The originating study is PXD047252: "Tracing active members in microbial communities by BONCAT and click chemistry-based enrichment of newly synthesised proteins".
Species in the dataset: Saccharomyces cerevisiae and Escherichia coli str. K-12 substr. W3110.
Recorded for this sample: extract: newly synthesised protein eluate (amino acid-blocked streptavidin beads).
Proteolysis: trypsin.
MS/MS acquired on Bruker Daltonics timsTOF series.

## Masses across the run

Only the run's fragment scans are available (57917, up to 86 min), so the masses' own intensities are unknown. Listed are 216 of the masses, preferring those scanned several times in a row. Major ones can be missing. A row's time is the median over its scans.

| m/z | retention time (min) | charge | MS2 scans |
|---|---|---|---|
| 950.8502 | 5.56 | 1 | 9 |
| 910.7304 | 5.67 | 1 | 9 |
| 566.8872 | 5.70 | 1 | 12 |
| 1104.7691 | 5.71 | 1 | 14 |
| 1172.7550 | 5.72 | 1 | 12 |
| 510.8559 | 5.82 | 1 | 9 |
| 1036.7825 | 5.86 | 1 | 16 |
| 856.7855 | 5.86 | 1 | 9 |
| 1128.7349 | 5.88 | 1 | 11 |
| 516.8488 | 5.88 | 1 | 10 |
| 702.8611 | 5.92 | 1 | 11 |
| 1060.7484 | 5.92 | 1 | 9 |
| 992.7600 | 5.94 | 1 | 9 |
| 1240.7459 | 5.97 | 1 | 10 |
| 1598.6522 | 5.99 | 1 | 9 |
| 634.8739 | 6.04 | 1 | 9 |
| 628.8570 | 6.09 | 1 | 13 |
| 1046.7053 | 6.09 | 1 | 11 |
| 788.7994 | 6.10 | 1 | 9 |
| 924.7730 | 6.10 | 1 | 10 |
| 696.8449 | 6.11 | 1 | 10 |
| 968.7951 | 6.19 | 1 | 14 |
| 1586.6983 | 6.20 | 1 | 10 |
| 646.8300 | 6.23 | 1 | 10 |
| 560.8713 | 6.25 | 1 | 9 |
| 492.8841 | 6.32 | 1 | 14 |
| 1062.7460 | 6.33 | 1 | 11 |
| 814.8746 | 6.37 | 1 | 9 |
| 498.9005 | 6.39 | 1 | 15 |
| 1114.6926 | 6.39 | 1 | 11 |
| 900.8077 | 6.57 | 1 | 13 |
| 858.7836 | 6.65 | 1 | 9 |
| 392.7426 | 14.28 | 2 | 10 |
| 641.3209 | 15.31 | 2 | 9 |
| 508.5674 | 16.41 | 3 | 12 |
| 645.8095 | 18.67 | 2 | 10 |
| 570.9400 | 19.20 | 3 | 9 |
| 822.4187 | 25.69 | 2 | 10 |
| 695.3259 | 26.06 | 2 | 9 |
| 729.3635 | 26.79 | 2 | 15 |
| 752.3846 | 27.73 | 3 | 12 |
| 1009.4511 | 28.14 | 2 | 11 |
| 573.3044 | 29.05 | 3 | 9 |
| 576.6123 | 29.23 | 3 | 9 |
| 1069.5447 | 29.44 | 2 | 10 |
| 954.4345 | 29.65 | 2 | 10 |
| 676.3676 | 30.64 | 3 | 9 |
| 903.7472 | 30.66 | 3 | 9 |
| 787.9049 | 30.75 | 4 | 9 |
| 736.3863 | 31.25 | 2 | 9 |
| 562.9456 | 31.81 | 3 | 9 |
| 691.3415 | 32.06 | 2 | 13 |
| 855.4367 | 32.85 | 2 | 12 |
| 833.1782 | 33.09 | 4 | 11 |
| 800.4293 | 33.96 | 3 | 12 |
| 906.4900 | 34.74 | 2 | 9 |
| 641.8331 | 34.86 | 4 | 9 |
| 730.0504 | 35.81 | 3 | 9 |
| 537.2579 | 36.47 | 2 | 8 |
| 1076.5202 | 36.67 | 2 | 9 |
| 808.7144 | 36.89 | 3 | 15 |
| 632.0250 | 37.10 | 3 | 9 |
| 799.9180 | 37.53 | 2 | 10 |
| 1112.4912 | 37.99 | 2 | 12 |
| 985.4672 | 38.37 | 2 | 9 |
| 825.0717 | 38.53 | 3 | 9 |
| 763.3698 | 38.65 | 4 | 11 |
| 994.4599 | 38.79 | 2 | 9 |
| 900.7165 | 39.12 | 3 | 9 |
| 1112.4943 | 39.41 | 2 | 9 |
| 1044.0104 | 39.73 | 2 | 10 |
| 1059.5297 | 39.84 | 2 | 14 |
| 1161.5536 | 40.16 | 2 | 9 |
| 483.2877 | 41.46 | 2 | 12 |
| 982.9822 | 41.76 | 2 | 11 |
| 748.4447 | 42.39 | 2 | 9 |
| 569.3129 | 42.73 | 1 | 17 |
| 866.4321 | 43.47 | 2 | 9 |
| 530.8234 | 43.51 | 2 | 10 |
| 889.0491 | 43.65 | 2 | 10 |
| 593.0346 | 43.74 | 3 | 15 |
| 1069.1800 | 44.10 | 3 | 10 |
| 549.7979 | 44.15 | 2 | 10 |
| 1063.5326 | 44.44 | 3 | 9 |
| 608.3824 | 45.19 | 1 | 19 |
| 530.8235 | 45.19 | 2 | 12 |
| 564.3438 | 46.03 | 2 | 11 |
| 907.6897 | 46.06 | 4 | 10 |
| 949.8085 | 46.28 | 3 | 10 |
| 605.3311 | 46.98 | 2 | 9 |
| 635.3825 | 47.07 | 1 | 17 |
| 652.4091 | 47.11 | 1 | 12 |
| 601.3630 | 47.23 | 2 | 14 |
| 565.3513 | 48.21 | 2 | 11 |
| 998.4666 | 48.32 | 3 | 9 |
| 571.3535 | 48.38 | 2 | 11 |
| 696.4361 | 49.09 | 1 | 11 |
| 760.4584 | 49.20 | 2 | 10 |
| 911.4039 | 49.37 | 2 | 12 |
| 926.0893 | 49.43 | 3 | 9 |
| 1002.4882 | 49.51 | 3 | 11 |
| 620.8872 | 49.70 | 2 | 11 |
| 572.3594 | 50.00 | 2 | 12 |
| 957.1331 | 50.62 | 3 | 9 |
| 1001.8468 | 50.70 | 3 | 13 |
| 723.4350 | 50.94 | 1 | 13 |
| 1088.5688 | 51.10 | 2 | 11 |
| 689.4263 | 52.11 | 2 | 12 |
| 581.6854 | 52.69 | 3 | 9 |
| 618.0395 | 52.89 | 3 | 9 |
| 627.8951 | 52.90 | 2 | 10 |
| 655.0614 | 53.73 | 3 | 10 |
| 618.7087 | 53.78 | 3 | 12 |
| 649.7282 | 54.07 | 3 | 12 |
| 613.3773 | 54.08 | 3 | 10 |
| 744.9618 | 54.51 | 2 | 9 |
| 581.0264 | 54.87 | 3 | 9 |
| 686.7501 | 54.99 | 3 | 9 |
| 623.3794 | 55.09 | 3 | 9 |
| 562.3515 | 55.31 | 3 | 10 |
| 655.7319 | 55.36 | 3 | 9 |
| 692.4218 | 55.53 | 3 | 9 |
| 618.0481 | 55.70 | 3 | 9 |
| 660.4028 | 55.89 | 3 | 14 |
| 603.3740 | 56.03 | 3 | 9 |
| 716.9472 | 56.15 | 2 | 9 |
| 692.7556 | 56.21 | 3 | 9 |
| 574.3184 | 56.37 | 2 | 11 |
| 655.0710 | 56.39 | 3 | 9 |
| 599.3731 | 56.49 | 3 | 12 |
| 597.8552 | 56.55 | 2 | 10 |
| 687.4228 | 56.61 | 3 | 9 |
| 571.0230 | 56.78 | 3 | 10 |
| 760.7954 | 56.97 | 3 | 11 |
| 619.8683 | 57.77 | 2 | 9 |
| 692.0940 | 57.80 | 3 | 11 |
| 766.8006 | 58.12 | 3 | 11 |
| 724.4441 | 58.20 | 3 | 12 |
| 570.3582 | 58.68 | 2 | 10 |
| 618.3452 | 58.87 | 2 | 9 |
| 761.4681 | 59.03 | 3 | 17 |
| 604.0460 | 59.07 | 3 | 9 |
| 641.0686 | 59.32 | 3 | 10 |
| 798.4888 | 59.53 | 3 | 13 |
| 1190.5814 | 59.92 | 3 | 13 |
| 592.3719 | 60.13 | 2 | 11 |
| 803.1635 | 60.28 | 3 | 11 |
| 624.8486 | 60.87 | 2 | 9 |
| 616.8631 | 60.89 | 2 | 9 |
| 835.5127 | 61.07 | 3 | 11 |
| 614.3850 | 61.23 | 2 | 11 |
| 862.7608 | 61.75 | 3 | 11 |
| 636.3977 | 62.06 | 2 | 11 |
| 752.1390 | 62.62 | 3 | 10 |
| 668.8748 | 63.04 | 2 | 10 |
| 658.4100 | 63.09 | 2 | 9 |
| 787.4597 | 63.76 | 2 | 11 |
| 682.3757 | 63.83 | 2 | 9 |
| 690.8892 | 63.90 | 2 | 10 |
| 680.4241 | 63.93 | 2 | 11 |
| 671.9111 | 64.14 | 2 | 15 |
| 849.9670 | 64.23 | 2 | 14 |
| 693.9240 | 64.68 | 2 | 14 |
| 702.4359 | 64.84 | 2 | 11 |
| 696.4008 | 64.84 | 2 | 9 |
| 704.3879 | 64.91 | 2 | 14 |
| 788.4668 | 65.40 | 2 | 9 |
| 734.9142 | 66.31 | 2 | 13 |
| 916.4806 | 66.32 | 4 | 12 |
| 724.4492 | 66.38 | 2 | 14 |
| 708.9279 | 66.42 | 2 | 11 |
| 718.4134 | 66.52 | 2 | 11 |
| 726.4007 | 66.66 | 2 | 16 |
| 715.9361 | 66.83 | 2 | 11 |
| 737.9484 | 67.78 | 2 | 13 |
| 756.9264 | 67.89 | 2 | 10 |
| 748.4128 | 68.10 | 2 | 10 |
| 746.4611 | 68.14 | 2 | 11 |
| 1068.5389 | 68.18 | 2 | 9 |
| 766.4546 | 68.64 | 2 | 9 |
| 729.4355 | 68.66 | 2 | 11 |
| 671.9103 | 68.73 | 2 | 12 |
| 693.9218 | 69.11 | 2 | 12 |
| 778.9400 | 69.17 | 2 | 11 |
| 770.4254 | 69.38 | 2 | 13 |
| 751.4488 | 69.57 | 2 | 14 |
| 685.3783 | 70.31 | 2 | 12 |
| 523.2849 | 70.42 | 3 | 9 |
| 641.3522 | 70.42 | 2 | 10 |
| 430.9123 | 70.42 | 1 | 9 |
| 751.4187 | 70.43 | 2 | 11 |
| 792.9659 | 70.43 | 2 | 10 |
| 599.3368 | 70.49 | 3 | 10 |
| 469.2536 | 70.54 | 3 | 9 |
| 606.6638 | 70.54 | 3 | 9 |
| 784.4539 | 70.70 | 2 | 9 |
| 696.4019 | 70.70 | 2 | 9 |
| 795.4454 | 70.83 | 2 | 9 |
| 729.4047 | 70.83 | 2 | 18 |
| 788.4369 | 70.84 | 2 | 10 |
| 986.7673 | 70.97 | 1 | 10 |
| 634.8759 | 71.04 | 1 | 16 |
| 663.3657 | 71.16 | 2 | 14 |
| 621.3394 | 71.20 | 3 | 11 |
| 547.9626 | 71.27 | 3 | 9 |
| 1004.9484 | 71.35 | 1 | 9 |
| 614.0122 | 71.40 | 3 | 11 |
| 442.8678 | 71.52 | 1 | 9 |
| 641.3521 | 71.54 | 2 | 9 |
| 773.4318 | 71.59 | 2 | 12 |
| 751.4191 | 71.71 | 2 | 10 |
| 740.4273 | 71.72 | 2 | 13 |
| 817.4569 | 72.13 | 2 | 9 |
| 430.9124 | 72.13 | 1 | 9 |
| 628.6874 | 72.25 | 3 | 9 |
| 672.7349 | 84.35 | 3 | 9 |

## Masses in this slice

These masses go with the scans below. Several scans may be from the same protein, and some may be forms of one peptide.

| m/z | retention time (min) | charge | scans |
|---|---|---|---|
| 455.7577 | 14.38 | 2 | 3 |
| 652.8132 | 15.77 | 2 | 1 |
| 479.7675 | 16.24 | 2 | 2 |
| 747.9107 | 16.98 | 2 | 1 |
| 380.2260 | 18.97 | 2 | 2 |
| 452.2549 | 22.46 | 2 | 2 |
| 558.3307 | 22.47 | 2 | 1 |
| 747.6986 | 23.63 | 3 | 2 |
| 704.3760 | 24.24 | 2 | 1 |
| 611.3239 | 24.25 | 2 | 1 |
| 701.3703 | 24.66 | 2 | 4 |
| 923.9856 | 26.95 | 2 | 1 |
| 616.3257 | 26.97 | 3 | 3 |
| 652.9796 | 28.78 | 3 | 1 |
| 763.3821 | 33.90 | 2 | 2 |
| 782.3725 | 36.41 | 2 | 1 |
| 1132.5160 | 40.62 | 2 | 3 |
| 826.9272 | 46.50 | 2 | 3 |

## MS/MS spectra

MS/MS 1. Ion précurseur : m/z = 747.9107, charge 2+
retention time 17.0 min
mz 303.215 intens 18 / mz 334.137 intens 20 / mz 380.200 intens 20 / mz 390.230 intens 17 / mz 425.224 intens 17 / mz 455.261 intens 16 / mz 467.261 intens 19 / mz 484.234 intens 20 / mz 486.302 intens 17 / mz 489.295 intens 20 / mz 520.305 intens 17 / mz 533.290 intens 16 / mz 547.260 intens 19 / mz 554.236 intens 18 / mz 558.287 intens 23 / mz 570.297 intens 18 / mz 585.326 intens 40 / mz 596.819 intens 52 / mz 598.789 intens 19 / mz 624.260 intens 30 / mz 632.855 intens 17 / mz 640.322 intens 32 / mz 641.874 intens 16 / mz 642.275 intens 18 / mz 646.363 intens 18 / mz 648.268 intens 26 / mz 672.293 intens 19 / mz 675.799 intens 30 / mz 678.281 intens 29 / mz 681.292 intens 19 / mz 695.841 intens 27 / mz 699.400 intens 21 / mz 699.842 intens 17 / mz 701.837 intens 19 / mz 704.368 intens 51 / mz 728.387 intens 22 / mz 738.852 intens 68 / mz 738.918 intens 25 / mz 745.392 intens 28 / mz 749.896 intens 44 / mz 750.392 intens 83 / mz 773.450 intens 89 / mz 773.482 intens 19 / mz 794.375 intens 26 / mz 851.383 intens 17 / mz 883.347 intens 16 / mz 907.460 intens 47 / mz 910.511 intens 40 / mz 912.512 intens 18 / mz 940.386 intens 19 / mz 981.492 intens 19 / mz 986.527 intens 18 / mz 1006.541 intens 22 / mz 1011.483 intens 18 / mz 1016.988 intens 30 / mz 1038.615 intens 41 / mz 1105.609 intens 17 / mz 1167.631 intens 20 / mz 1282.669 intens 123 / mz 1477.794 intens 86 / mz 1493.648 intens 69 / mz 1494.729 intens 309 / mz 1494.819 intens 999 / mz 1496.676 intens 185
Fragment assignments: y4 = 390.230, y5 +V = 489.295, y8 +GQV = 773.450, y9 +H = 910.511, y10 +K = 1038.615, y11 +E = 1167.631, y12 +D = 1282.669, b5 = 585.326, b8 +HGQ = 907.460, b9 +V = 1006.541, b10 +V = 1105.609, b11++ +S = 596.819, b12++ +V = 646.363, y7-NH3 = 699.400, b6-H2O = 704.368, prec-H2O++ = 738.918, prec = 1494.819
Best match: LVDEKHGQVVSVGK
Posterior probability: 99%

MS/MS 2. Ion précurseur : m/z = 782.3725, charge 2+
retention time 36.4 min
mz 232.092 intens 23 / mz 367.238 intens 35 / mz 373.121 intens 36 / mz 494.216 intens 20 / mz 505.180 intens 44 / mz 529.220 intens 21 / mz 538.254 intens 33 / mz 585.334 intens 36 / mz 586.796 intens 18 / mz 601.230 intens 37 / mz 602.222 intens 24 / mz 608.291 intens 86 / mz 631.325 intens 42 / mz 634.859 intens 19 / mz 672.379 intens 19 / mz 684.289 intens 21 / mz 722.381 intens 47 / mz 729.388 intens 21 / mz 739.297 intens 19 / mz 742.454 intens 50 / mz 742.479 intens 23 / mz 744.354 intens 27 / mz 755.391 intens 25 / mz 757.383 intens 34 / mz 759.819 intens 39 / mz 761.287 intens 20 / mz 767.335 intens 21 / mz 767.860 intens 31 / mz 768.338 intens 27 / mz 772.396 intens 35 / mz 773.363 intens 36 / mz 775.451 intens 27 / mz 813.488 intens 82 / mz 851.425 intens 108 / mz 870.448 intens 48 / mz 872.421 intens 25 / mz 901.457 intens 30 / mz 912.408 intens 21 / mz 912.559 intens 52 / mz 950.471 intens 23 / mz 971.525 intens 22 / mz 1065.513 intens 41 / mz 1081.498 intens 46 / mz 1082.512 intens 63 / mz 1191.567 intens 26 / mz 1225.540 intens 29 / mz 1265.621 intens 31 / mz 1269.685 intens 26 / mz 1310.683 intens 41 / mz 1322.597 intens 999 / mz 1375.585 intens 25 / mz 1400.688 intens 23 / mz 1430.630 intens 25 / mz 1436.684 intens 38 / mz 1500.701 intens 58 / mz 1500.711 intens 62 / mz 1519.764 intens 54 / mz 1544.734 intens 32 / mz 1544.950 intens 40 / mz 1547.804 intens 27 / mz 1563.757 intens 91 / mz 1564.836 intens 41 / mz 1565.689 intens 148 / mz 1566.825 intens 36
Fragment assignments: y4 = 538.254, y6 +IA = 722.381, y7 +E = 851.425, y8 +V = 950.471, y9 +D = 1065.513, y10 +C[Carbamidomethyl] = 1225.540, y11 +P = 1322.597, prec-H2O++ = 773.363
Best match: AGIPC[Carbamidomethyl]DVEIASEFR
Posterior probability: 85%

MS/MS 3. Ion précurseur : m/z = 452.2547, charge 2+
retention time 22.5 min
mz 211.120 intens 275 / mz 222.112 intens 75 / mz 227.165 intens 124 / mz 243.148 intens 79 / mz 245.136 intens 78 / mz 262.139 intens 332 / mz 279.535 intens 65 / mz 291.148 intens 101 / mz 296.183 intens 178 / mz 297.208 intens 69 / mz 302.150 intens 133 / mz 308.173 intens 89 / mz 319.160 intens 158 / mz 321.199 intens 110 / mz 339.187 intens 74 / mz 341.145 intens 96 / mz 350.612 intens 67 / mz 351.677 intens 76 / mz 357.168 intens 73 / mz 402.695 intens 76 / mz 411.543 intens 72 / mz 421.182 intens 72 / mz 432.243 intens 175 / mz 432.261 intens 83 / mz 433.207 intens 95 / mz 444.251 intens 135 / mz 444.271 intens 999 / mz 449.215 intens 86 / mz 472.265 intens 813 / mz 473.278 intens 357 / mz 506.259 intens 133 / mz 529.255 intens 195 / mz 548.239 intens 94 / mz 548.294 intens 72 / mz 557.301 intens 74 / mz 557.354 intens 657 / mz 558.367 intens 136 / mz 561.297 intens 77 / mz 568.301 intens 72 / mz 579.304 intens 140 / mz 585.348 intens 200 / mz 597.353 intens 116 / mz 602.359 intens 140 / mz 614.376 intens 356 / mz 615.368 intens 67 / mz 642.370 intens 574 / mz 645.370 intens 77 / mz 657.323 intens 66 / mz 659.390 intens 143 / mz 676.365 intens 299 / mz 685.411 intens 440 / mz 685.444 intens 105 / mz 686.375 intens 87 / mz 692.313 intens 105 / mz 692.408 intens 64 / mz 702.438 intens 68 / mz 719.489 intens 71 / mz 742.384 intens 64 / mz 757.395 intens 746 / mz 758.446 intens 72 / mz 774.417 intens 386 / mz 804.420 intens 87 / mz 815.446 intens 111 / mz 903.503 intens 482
Fragment assignments: y2 +DK = 262.139, y3 +G = 319.160, y4 +I = 432.243, y6 +PF = 676.365, b4 = 472.265, b5 +I = 585.348, b6 +G = 642.370, b7 +D = 757.395, y5-H2O = 561.297, b2-NH3 = 211.120, b3-NH3 = 308.173, a4 = 444.271, a5 = 557.354, a6 = 614.376, prec = 903.503, FIGD internal = 433.207
Best match: ARPFIGDK
Posterior probability: 99%

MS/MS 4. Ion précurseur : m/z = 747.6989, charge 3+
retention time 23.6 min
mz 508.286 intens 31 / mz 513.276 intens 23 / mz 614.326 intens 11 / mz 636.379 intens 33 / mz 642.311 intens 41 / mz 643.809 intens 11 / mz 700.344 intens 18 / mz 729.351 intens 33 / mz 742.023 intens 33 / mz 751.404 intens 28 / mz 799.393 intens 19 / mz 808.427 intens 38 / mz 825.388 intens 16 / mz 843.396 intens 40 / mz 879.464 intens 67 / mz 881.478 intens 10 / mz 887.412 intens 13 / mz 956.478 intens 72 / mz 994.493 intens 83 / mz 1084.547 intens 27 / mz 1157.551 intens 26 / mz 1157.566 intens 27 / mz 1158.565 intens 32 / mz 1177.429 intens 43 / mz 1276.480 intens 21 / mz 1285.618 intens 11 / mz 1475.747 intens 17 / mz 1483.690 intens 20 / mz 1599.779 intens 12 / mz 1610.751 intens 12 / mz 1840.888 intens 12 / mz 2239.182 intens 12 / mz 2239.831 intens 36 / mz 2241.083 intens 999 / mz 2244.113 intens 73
Fragment assignments: y4 = 508.286, y5 +K = 636.379, y6 +D = 751.404, y7 +G = 808.427, y8 +A = 879.464, y9 +D = 994.493, y10 +Y = 1157.551, y11 +Q = 1285.618, y14 +SNL = 1599.779, b4 = 513.276, b5 +E = 642.311, b6 +S = 729.351, b7 +N = 843.396, b8 +L = 956.478, b9 +Q = 1084.547, b7-H2O = 825.388, b16-NH3++ = 887.412, a5 = 614.326, prec-NH3+++ = 742.023, prec = 2241.083
Best match: RQDIESNLQYDAGDKGIYR
Posterior probability: 99%

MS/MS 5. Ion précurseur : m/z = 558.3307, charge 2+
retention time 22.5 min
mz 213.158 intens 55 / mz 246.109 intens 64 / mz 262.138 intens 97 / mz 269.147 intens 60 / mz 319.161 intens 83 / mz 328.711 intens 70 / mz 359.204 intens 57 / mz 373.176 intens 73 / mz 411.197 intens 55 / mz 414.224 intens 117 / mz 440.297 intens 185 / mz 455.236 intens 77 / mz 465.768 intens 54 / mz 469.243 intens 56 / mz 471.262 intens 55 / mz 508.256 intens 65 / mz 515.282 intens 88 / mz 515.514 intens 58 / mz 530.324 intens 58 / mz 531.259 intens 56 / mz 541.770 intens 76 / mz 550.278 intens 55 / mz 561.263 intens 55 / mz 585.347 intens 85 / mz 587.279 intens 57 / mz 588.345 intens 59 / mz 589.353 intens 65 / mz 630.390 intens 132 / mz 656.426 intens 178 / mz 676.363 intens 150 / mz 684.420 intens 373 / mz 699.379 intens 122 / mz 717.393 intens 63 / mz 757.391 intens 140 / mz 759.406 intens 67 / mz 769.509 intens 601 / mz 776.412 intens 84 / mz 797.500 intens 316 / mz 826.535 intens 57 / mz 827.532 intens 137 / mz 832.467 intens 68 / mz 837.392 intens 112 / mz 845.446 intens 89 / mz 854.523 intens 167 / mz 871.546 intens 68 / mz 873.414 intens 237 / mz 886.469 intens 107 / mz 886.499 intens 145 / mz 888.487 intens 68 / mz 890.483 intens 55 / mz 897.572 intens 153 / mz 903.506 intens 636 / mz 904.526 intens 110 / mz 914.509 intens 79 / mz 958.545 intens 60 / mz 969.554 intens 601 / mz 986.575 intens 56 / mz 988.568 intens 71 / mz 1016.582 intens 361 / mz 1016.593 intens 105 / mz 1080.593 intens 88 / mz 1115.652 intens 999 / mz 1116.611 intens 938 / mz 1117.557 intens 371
Relative to scan 3, this peptide measures about 212.15 Da heavier. Shared peaks include scan 3's y2, y3 and y6. Shifted by that mass: scan 3's b4 to 684.420 (b6 here), b5 to 797.500 (b7 here), b6 to 854.523 (b8 here), b7 to 969.554 (b9 here).
Fragment assignments: y2 +DK = 262.138, y3 +G = 319.161, y6 +PFI = 676.363, y7 +R = 832.467, y8 +A = 903.506, y9 +I = 1016.593, b2 +VI = 213.158, b4 +AR = 440.297, b6 +PF = 684.420, b7 +I = 797.500, b8 +G = 854.523, b9 +D = 969.554, y8-NH3 = 886.469, a6 = 656.426, a7 = 769.509, prec = 1115.652
Best match: VIARPFIGDK
Posterior probability: 99%

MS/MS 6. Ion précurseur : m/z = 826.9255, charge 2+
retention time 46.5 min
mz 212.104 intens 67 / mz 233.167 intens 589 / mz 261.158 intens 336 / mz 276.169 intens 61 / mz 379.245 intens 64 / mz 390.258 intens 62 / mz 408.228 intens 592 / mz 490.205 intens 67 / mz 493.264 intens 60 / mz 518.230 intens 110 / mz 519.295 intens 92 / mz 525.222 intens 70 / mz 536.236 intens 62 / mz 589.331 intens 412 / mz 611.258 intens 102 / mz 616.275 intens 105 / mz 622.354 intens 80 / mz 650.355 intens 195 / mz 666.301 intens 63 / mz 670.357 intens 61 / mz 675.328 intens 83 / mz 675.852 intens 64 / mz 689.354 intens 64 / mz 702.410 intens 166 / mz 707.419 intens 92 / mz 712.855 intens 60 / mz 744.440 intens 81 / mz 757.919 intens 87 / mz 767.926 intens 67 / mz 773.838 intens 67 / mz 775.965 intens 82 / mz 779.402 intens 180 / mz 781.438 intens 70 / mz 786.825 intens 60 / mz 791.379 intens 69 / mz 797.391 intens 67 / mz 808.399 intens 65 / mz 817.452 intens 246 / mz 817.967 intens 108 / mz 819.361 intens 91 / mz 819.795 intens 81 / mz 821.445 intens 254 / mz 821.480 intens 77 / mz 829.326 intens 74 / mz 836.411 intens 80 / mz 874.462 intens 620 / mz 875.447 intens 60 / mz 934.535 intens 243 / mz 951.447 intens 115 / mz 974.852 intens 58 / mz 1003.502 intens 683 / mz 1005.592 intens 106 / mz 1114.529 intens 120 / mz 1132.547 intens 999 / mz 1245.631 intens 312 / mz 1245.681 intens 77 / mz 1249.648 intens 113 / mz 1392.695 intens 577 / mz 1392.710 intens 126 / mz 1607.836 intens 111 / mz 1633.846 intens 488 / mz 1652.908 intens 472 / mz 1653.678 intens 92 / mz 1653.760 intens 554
Fragment assignments: y2 +TR = 276.169, y5 +AEI = 589.331, y6 +I = 702.410, y7 +D = 817.452, y8 +G = 874.462, y9 +E = 1003.502, y10 +E = 1132.547, y11 +L = 1245.631, y12 +F = 1392.695, b2 +FI = 261.158, b3 +F = 408.228, b5 +LE = 650.355, b6 +E = 779.402, b7 +G = 836.411, b8 +D = 951.447, y10-H2O = 1114.529, a2 = 233.167
Best match: FIFLEEGDIAEITR
Posterior probability: 99%

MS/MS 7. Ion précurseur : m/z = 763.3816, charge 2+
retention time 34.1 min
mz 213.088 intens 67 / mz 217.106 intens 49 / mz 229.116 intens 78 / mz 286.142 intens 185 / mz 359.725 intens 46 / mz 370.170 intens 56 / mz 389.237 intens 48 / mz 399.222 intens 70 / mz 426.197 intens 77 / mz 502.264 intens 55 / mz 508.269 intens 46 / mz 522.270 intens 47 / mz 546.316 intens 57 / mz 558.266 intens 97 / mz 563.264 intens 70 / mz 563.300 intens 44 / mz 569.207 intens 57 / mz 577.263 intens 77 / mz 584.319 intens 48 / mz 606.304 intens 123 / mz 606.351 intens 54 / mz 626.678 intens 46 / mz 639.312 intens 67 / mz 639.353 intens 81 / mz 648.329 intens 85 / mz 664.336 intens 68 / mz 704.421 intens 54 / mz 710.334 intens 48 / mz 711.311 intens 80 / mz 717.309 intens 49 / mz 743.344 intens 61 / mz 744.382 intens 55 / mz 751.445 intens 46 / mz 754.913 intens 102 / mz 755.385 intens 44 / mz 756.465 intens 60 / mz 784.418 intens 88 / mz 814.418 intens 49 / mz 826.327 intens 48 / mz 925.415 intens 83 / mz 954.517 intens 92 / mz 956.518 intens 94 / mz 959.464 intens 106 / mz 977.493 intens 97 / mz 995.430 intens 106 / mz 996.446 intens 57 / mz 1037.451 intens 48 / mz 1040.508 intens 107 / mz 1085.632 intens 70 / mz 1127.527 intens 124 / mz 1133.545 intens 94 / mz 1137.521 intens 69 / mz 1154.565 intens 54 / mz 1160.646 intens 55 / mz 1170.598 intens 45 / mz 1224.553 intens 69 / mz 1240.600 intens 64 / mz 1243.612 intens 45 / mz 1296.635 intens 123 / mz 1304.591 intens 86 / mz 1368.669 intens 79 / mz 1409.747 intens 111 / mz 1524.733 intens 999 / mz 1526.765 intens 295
Fragment assignments: y4 = 389.237, y9 = 1040.508, y10 +S = 1127.527, y11 +L = 1240.600, b3 +AVD = 286.142, b4 +L = 399.222, b8 = 814.418, b9 +Y = 977.493, b10 +C[Carbamidomethyl] = 1137.521, b11 +S = 1224.553, b9-H2O = 959.464
Best match: AVDLSAEKYC[Carbamidomethyl]SVAL
Posterior probability: 99%

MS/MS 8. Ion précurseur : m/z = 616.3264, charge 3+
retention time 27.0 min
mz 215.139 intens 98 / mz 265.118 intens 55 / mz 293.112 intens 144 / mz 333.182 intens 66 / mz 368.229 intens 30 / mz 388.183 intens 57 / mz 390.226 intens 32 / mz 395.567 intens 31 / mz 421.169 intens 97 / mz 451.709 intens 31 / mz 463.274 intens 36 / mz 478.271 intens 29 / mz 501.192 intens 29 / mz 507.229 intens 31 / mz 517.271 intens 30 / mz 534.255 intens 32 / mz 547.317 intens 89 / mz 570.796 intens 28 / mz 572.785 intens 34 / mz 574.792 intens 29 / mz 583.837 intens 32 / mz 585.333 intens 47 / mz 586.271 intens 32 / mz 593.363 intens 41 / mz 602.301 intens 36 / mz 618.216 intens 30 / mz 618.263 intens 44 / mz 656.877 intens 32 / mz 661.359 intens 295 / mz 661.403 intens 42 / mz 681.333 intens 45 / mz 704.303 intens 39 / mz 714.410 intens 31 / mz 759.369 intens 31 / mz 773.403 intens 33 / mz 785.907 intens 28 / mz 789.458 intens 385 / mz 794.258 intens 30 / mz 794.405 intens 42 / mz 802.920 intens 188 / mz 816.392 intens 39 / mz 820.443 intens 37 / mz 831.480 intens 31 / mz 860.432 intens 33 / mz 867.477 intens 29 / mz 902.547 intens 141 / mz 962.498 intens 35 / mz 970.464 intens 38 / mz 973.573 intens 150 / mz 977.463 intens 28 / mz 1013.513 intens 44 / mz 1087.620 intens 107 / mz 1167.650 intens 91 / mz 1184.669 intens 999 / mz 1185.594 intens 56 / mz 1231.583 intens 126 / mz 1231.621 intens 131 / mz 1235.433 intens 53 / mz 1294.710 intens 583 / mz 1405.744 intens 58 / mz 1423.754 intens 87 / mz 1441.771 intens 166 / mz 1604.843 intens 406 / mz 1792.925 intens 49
Fragment assignments: y3 +TGR = 333.182, y5 +TL = 547.317, y6 +N = 661.359, y7 +K = 789.458, y8 +I = 902.547, y9 +A = 973.573, y10 +N = 1087.620, y11 +P = 1184.669, y12++ +Q = 656.877, y13 +E = 1441.771, y14 +Y = 1604.843, y14++ = 802.920, y11-NH3 = 1167.650, y11-H2O++ = 583.837, y12-H2O = 1294.710, y13-H2O = 1423.754, y14-NH3++ = 794.405, b3-H2O = 388.183, a2 = 215.139, YE-CO internal = 265.118, YE internal = 293.112, YEQ internal = 421.169, IYEQ internal = 534.255
Best match: EIYEQPNAIKNTLTGR
Posterior probability: 99%

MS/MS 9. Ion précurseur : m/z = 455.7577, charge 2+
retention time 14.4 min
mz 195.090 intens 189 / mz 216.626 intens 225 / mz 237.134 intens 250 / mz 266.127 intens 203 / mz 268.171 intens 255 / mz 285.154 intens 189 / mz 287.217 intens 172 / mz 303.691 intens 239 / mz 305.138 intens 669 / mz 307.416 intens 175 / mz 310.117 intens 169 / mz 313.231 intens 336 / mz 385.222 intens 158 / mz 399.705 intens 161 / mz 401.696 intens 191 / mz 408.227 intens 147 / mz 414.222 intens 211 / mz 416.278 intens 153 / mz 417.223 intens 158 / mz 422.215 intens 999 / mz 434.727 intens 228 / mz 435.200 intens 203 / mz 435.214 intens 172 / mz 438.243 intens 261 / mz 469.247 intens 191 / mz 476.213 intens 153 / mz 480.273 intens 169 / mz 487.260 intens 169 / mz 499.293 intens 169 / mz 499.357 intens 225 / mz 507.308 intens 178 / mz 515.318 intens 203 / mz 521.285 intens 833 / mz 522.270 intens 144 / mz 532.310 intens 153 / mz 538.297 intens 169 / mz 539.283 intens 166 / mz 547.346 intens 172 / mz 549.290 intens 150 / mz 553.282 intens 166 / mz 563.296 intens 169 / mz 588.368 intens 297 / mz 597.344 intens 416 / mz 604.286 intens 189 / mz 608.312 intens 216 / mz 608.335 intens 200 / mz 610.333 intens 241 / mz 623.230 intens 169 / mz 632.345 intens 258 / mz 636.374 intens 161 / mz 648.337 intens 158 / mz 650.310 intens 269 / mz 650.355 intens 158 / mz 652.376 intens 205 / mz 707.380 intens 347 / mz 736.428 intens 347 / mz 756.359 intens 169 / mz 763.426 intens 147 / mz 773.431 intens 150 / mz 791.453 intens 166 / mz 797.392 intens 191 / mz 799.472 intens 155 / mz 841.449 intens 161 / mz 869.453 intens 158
Fragment assignments: y6 = 588.368, b2 +HG = 195.090, b4 +QV = 422.215, b5 +V = 521.285, b6 +S = 608.312, b7 +V = 707.380, b3-H2O = 305.138, GQV internal = 285.154
Best match: HGQVVSVGK
Posterior probability: 99%

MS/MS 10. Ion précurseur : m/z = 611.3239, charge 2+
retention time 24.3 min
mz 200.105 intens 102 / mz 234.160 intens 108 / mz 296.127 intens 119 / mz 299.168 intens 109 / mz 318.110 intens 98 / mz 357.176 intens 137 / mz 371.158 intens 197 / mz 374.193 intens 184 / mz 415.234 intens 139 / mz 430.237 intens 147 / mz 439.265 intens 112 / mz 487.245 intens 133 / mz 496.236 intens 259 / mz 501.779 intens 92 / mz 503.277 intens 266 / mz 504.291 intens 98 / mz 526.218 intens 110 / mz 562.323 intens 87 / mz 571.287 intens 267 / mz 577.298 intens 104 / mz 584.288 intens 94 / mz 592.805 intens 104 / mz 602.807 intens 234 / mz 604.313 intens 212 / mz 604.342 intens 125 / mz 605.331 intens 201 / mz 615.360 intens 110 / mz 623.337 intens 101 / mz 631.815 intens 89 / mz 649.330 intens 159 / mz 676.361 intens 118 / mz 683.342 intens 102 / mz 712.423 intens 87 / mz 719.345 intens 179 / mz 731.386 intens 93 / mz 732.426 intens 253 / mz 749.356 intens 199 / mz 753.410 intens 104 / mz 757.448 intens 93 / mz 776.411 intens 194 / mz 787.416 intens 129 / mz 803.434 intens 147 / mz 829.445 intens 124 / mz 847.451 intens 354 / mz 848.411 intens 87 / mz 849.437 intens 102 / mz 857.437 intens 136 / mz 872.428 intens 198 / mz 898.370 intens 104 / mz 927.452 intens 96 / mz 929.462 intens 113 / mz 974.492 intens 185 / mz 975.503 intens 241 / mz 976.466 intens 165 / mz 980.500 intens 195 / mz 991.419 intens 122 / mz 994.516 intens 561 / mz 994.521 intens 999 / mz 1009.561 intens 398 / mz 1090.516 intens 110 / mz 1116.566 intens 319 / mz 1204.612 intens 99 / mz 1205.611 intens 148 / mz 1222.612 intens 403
Fragment assignments: y5 = 503.277, y6 +T = 604.342, y7 +K = 732.426, y8 +D = 847.451, y9 +F = 994.521, b9 = 976.466, y8-H2O = 829.445, prec-NH3++ = 602.807, GAEV internal = 357.176
Best match: NIFDKTGAEVK
Posterior probability: 99%

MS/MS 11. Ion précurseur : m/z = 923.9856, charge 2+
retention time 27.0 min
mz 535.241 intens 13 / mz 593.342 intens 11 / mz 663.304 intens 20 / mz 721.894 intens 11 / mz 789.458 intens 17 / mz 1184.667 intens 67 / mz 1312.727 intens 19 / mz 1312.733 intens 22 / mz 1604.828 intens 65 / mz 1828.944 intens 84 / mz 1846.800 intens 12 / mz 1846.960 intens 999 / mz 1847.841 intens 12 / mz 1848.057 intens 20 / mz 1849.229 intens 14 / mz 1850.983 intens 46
The same neutral mass as scan 8, at another charge and at about the same time. Recurring here: scan 8's y7, y11 and y14.
Fragment assignments: y7 = 789.458, y11 = 1184.667, y12 +Q = 1312.733, y14 +YE = 1604.828, b4 = 535.241, b5 +Q = 663.304, prec = 1846.960
Best match: EIYEQPNAIKNTLTGR
Posterior probability: 90%

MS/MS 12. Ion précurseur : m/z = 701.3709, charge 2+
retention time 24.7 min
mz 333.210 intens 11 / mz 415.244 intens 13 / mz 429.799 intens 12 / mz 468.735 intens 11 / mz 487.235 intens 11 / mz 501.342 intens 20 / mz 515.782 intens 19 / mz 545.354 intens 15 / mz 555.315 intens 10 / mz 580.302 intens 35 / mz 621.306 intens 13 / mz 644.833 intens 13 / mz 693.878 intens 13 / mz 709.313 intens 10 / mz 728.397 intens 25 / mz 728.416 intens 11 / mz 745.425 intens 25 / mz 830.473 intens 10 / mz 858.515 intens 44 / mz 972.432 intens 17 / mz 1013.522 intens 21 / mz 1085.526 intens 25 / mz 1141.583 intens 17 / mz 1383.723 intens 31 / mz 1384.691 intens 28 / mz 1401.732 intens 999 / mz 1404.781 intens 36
Fragment assignments: y4 = 545.354, y6 +AE = 745.425, y7 +I = 858.515, y9++ +GD = 515.782, y10++ +E = 580.302, y11++ +E = 644.833, y3-NH3 = 415.244, y6-NH3 = 728.397, y9-NH3 = 1013.522, y10-H2O = 1141.583, prec = 1401.732
Best match: LEEGDIAEITRR
Posterior probability: 99%

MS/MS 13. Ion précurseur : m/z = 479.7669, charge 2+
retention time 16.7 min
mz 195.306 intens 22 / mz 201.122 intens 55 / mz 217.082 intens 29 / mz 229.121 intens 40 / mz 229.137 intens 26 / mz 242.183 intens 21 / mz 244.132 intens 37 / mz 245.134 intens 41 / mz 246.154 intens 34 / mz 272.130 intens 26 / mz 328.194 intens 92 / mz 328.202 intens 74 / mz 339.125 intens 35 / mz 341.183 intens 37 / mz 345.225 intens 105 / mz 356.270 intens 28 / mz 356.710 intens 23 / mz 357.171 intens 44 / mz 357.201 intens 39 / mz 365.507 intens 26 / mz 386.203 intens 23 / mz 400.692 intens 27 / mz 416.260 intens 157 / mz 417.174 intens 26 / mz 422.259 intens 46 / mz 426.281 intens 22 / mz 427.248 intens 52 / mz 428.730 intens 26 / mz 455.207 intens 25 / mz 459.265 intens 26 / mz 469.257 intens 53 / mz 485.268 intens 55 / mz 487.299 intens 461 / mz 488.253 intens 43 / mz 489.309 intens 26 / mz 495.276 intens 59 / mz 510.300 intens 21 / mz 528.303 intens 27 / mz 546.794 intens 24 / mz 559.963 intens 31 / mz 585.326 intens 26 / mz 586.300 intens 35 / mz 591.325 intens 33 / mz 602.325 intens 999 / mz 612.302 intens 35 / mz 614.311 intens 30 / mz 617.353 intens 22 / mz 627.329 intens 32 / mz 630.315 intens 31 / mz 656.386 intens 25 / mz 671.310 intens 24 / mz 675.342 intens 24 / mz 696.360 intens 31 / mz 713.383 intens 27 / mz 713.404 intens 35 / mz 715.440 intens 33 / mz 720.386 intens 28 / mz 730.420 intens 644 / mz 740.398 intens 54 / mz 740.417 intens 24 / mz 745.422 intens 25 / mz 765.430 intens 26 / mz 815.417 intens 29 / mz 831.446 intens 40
Fragment assignments: y2 +AR = 246.154, y3 +V = 345.225, y4 +A = 416.260, y5 +A = 487.299, y6 +D = 602.325, y7 +K = 730.420, y8++ +L = 422.259, b2 +DL = 229.121, b6 = 614.311, b7 +V = 713.383, b7++ = 357.201, y3-NH3 = 328.202, y7-NH3 = 713.404, y7-H2O++ = 356.710, b4-NH3 = 455.207, b7-NH3 = 696.360, a2 = 201.122, KDAA internal = 386.203
Best match: DLKDAAVAR
Posterior probability: 99%

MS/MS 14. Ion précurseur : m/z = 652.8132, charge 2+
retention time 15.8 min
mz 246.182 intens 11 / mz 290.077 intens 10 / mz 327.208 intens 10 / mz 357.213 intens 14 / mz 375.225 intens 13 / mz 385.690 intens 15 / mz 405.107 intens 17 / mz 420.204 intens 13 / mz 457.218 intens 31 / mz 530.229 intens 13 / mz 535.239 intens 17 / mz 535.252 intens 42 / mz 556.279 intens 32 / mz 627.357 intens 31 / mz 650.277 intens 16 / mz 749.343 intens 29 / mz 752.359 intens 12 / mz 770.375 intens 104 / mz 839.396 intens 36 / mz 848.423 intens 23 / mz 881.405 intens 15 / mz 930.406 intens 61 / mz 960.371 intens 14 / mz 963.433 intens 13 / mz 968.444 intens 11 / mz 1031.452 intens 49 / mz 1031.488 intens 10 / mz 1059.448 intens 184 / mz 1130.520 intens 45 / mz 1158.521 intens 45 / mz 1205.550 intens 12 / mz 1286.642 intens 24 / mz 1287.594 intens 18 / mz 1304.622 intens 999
Fragment assignments: y2 +VK = 246.182, y3 +E = 375.225, y4 +C[Carbamidomethyl] = 535.252, y5 +D = 650.277, y6 +V = 749.343, y7 +V = 848.423, y8 +D = 963.433, b4 = 457.218, b5 +V = 556.279, b7 +VD = 770.375, b7++ = 385.690, b8 +C[Carbamidomethyl] = 930.406, b9 +E = 1059.448, b9++ = 530.229, b10 +V = 1158.521, y3-H2O = 357.213, b7-H2O = 752.359, a9 = 1031.452, a10 = 1130.520, prec = 1304.622, DC[Carbamidomethyl]E internal = 405.107
Best match: GRQDVVDC[Carbamidomethyl]EVK
Posterior probability: 99%

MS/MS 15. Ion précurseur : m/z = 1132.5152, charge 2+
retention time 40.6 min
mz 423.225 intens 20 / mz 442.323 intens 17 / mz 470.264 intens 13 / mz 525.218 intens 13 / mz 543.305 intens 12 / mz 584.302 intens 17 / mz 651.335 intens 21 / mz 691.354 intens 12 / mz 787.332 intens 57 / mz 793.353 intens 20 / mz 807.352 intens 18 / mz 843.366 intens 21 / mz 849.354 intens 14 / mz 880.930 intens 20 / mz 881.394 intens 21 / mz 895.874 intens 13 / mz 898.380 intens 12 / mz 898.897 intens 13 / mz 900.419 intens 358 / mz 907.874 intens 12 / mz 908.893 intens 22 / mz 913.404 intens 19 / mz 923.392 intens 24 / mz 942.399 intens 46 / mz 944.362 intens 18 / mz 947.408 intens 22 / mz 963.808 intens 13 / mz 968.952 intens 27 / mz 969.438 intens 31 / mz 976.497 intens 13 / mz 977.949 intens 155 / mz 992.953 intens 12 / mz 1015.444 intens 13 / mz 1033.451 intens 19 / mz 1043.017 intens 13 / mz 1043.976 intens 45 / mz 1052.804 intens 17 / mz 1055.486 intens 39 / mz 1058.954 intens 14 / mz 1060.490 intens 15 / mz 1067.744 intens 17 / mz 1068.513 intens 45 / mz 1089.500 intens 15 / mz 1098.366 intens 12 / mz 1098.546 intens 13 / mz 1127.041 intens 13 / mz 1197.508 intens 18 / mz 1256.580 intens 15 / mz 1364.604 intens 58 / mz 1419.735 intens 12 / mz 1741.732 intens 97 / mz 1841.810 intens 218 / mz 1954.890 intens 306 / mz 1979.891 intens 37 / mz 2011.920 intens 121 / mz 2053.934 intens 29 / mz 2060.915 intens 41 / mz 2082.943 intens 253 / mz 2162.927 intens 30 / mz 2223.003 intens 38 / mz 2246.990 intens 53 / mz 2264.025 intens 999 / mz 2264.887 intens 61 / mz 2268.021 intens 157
Fragment assignments: y4 = 423.225, y6 +EV = 651.335, y14 = 1364.604, b8 = 787.332, b9 +I = 900.419, b11 +PA = 1068.513, b13 +GM = 1256.580, b17++ = 807.352, b19 +EV = 1841.810, b20 +I = 1954.890, b20++ = 977.949, b21 +G = 2011.920, b22 +A = 2082.943, b20-H2O++ = 968.952, b20-NH3++ = 969.438, b22-NH3++ = 1033.451, prec = 2264.025
Best match: AHEGSTGFIPAGMDGNAEVIGAY
Posterior probability: 90%

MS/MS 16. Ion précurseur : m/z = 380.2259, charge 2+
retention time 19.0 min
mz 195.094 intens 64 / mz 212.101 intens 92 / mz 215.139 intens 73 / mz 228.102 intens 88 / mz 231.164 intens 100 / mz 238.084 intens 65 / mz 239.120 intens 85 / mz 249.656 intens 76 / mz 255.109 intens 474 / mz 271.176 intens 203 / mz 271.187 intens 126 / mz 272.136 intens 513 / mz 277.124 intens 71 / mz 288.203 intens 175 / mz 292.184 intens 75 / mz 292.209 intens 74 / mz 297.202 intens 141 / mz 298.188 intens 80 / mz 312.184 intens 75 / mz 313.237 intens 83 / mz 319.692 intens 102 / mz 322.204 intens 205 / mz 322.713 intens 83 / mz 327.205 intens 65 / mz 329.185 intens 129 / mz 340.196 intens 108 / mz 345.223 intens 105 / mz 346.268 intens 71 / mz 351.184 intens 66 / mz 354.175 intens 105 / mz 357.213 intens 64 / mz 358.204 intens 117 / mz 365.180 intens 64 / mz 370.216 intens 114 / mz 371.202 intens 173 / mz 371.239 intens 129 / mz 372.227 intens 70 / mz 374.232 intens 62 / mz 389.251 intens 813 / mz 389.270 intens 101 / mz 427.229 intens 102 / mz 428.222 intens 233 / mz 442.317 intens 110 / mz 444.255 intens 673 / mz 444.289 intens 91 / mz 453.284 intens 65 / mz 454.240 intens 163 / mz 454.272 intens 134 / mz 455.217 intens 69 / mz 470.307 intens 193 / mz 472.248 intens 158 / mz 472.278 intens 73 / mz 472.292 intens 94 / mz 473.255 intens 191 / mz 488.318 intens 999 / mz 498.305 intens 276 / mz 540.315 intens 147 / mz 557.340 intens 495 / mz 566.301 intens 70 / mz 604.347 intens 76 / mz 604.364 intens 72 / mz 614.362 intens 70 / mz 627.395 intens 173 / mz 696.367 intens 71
Fragment assignments: none made
Best match: no confident match

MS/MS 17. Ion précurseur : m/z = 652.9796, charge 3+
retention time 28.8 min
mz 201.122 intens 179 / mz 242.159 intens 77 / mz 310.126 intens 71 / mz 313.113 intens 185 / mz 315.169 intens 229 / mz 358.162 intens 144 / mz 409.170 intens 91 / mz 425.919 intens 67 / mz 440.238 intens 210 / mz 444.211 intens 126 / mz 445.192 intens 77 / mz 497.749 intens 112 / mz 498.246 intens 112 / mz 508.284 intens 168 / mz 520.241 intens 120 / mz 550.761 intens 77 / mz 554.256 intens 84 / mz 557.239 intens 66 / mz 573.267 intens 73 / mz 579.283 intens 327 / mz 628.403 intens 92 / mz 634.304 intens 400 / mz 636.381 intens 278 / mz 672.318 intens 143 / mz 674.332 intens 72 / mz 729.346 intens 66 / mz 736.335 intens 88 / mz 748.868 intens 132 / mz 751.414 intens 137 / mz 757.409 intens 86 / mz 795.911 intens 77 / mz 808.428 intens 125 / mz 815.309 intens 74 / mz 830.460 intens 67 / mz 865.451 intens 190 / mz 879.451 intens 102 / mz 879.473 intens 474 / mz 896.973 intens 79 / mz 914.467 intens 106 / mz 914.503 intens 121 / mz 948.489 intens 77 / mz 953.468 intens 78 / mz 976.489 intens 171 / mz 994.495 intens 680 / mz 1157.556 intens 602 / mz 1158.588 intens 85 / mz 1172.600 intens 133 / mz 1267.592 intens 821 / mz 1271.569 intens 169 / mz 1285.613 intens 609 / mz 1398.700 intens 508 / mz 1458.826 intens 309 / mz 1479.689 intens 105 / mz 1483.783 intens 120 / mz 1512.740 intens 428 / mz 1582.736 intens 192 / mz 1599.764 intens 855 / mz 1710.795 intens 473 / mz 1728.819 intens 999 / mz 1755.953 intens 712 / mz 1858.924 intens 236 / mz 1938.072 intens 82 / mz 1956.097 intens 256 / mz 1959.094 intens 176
Compared with scan 4, this peptide measures about 284.16 Da lighter. Recurring here: scan 4's y5, y6, y7, y8, y9, y10, y11 and y14. Shifted by that mass: scan 4's b5 to 358.162 (b3 here), b6 to 445.192 (b4 here), b8 to 672.318 (b6 here).
Fragment assignments: y4 = 508.284, y5 +K = 636.381, y6 +D = 751.414, y7 +G = 808.428, y8 +A = 879.473, y8++ = 440.238, y9 +D = 994.495, y9++ = 497.749, y10 +Y = 1157.556, y10++ = 579.283, y11 +Q = 1285.613, y12 +L = 1398.700, y13 +N = 1512.740, y14 +S = 1599.764, y15 +E = 1728.819, b3 +DIE = 358.162, b4 +S = 445.192, b6 +NL = 672.318, y9-H2O = 976.489, y11-H2O = 1267.592, y11-H2O++ = 634.304, y14-NH3 = 1582.736, y15-H2O = 1710.795, a2 = 201.122, IESN internal = 444.211, LQYD internal = 520.241, y9++ isotope = 498.246
Best match: DIESNLQYDAGDKGIYR
Posterior probability: 99%

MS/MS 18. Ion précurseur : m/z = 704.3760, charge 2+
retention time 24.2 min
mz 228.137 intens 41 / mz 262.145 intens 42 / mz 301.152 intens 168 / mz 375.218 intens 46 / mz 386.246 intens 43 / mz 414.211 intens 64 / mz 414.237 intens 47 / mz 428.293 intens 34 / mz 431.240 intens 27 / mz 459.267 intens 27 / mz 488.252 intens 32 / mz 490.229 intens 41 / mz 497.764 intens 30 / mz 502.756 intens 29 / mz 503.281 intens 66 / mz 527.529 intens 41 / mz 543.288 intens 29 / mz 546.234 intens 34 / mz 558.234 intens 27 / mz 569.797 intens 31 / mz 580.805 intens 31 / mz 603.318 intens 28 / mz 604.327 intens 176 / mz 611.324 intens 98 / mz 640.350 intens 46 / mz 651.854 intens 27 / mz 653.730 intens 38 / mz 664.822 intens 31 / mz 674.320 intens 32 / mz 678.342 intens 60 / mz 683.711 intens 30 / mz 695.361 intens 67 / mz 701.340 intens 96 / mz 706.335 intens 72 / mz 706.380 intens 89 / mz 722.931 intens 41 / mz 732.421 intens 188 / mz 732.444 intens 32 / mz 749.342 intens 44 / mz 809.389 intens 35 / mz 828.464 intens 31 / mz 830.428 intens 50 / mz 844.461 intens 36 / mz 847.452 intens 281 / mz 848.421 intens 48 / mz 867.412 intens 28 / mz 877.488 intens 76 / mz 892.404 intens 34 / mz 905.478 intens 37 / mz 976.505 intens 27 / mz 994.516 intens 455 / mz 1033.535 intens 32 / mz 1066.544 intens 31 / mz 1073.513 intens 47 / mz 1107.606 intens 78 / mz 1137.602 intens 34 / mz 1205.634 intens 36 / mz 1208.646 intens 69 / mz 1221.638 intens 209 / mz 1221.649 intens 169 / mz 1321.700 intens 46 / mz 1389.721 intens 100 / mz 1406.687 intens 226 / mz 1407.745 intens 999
Relative to scan 10, this peptide measures about 186.10 Da heavier. The peaks in common include scan 10's y5, y6, y7, y8 and y9.
Fragment assignments: y3 +EVK = 375.218, y5 +GA = 503.281, y6 +T = 604.327, y7 +K = 732.421, y8 +D = 847.452, y9 +F = 994.516, y9++ = 497.764, y10 +I = 1107.606, y11 +N = 1221.649, y11++ = 611.324, b3 +SVN = 301.152, b4 +I = 414.237, b8 = 905.478, b10 +GA = 1033.535, y8-NH3 = 830.428, y9-H2O = 976.505, y12-H2O++ = 651.854, b5-H2O = 543.288, prec-H2O++ = 695.361, prec = 1407.745, NIFD internal = 490.229
Best match: SVNIFDKTGAEVK
Posterior probability: 99%

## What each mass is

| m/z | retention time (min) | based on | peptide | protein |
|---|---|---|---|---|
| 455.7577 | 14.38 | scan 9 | HGQVVSVGK | deoB |
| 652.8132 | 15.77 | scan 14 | GRQDVVDC[Carbamidomethyl]EVK | yhfA |
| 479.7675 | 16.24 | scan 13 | DLKDAAVAR | yhfA |
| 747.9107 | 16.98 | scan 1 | LVDEKHGQVVSVGK | deoB |
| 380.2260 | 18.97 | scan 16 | unknown | - |
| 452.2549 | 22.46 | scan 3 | ARPFIGDK | deoB |
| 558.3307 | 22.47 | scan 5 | VIARPFIGDK | deoB |
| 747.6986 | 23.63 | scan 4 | RQDIESNLQYDAGDKGIYR | glmS |
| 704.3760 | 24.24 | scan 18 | SVNIFDKTGAEVK | glmS |
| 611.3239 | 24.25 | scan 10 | NIFDKTGAEVK | glmS |
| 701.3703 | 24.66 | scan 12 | LEEGDIAEITRR | glmS |
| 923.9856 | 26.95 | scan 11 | EIYEQPNAIKNTLTGR | glmS |
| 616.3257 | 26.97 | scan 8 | EIYEQPNAIKNTLTGR | glmS |
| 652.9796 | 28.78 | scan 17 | DIESNLQYDAGDKGIYR | glmS |
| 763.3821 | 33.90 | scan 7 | AVDLSAEKYC[Carbamidomethyl]SVAL | yhfA |
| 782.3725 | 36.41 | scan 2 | AGIPC[Carbamidomethyl]DVEIASEFR | glmS |
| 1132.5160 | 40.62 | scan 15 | AHEGSTGFIPAGMDGNAEVIGAY | deoB |
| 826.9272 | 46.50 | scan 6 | FIFLEEGDIAEITR | glmS |

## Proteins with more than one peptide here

- Scans 1, 3, 5, 9 and 15: 5 peptides of Phosphopentomutase (deoB, P0A6K8). These scans cover residues 64-86, 211-220 and 246-259 of its 407 residues.
- Scans 2, 4, 6, 8, 10, 11, 12, 17 and 18: 8 peptides of Glutamine--fructose-6-phosphate aminotransferase [isomerizing] (glmS, Q8XEG2). These scans cover residues 204-250, 256-271 and 319-332 of its 609 residues.
- Scans 7, 13 and 14: 3 peptides of Protein YhfA (yhfA, P0ADX3). These scans cover residues 59-69 and 95-117 of its 134 residues.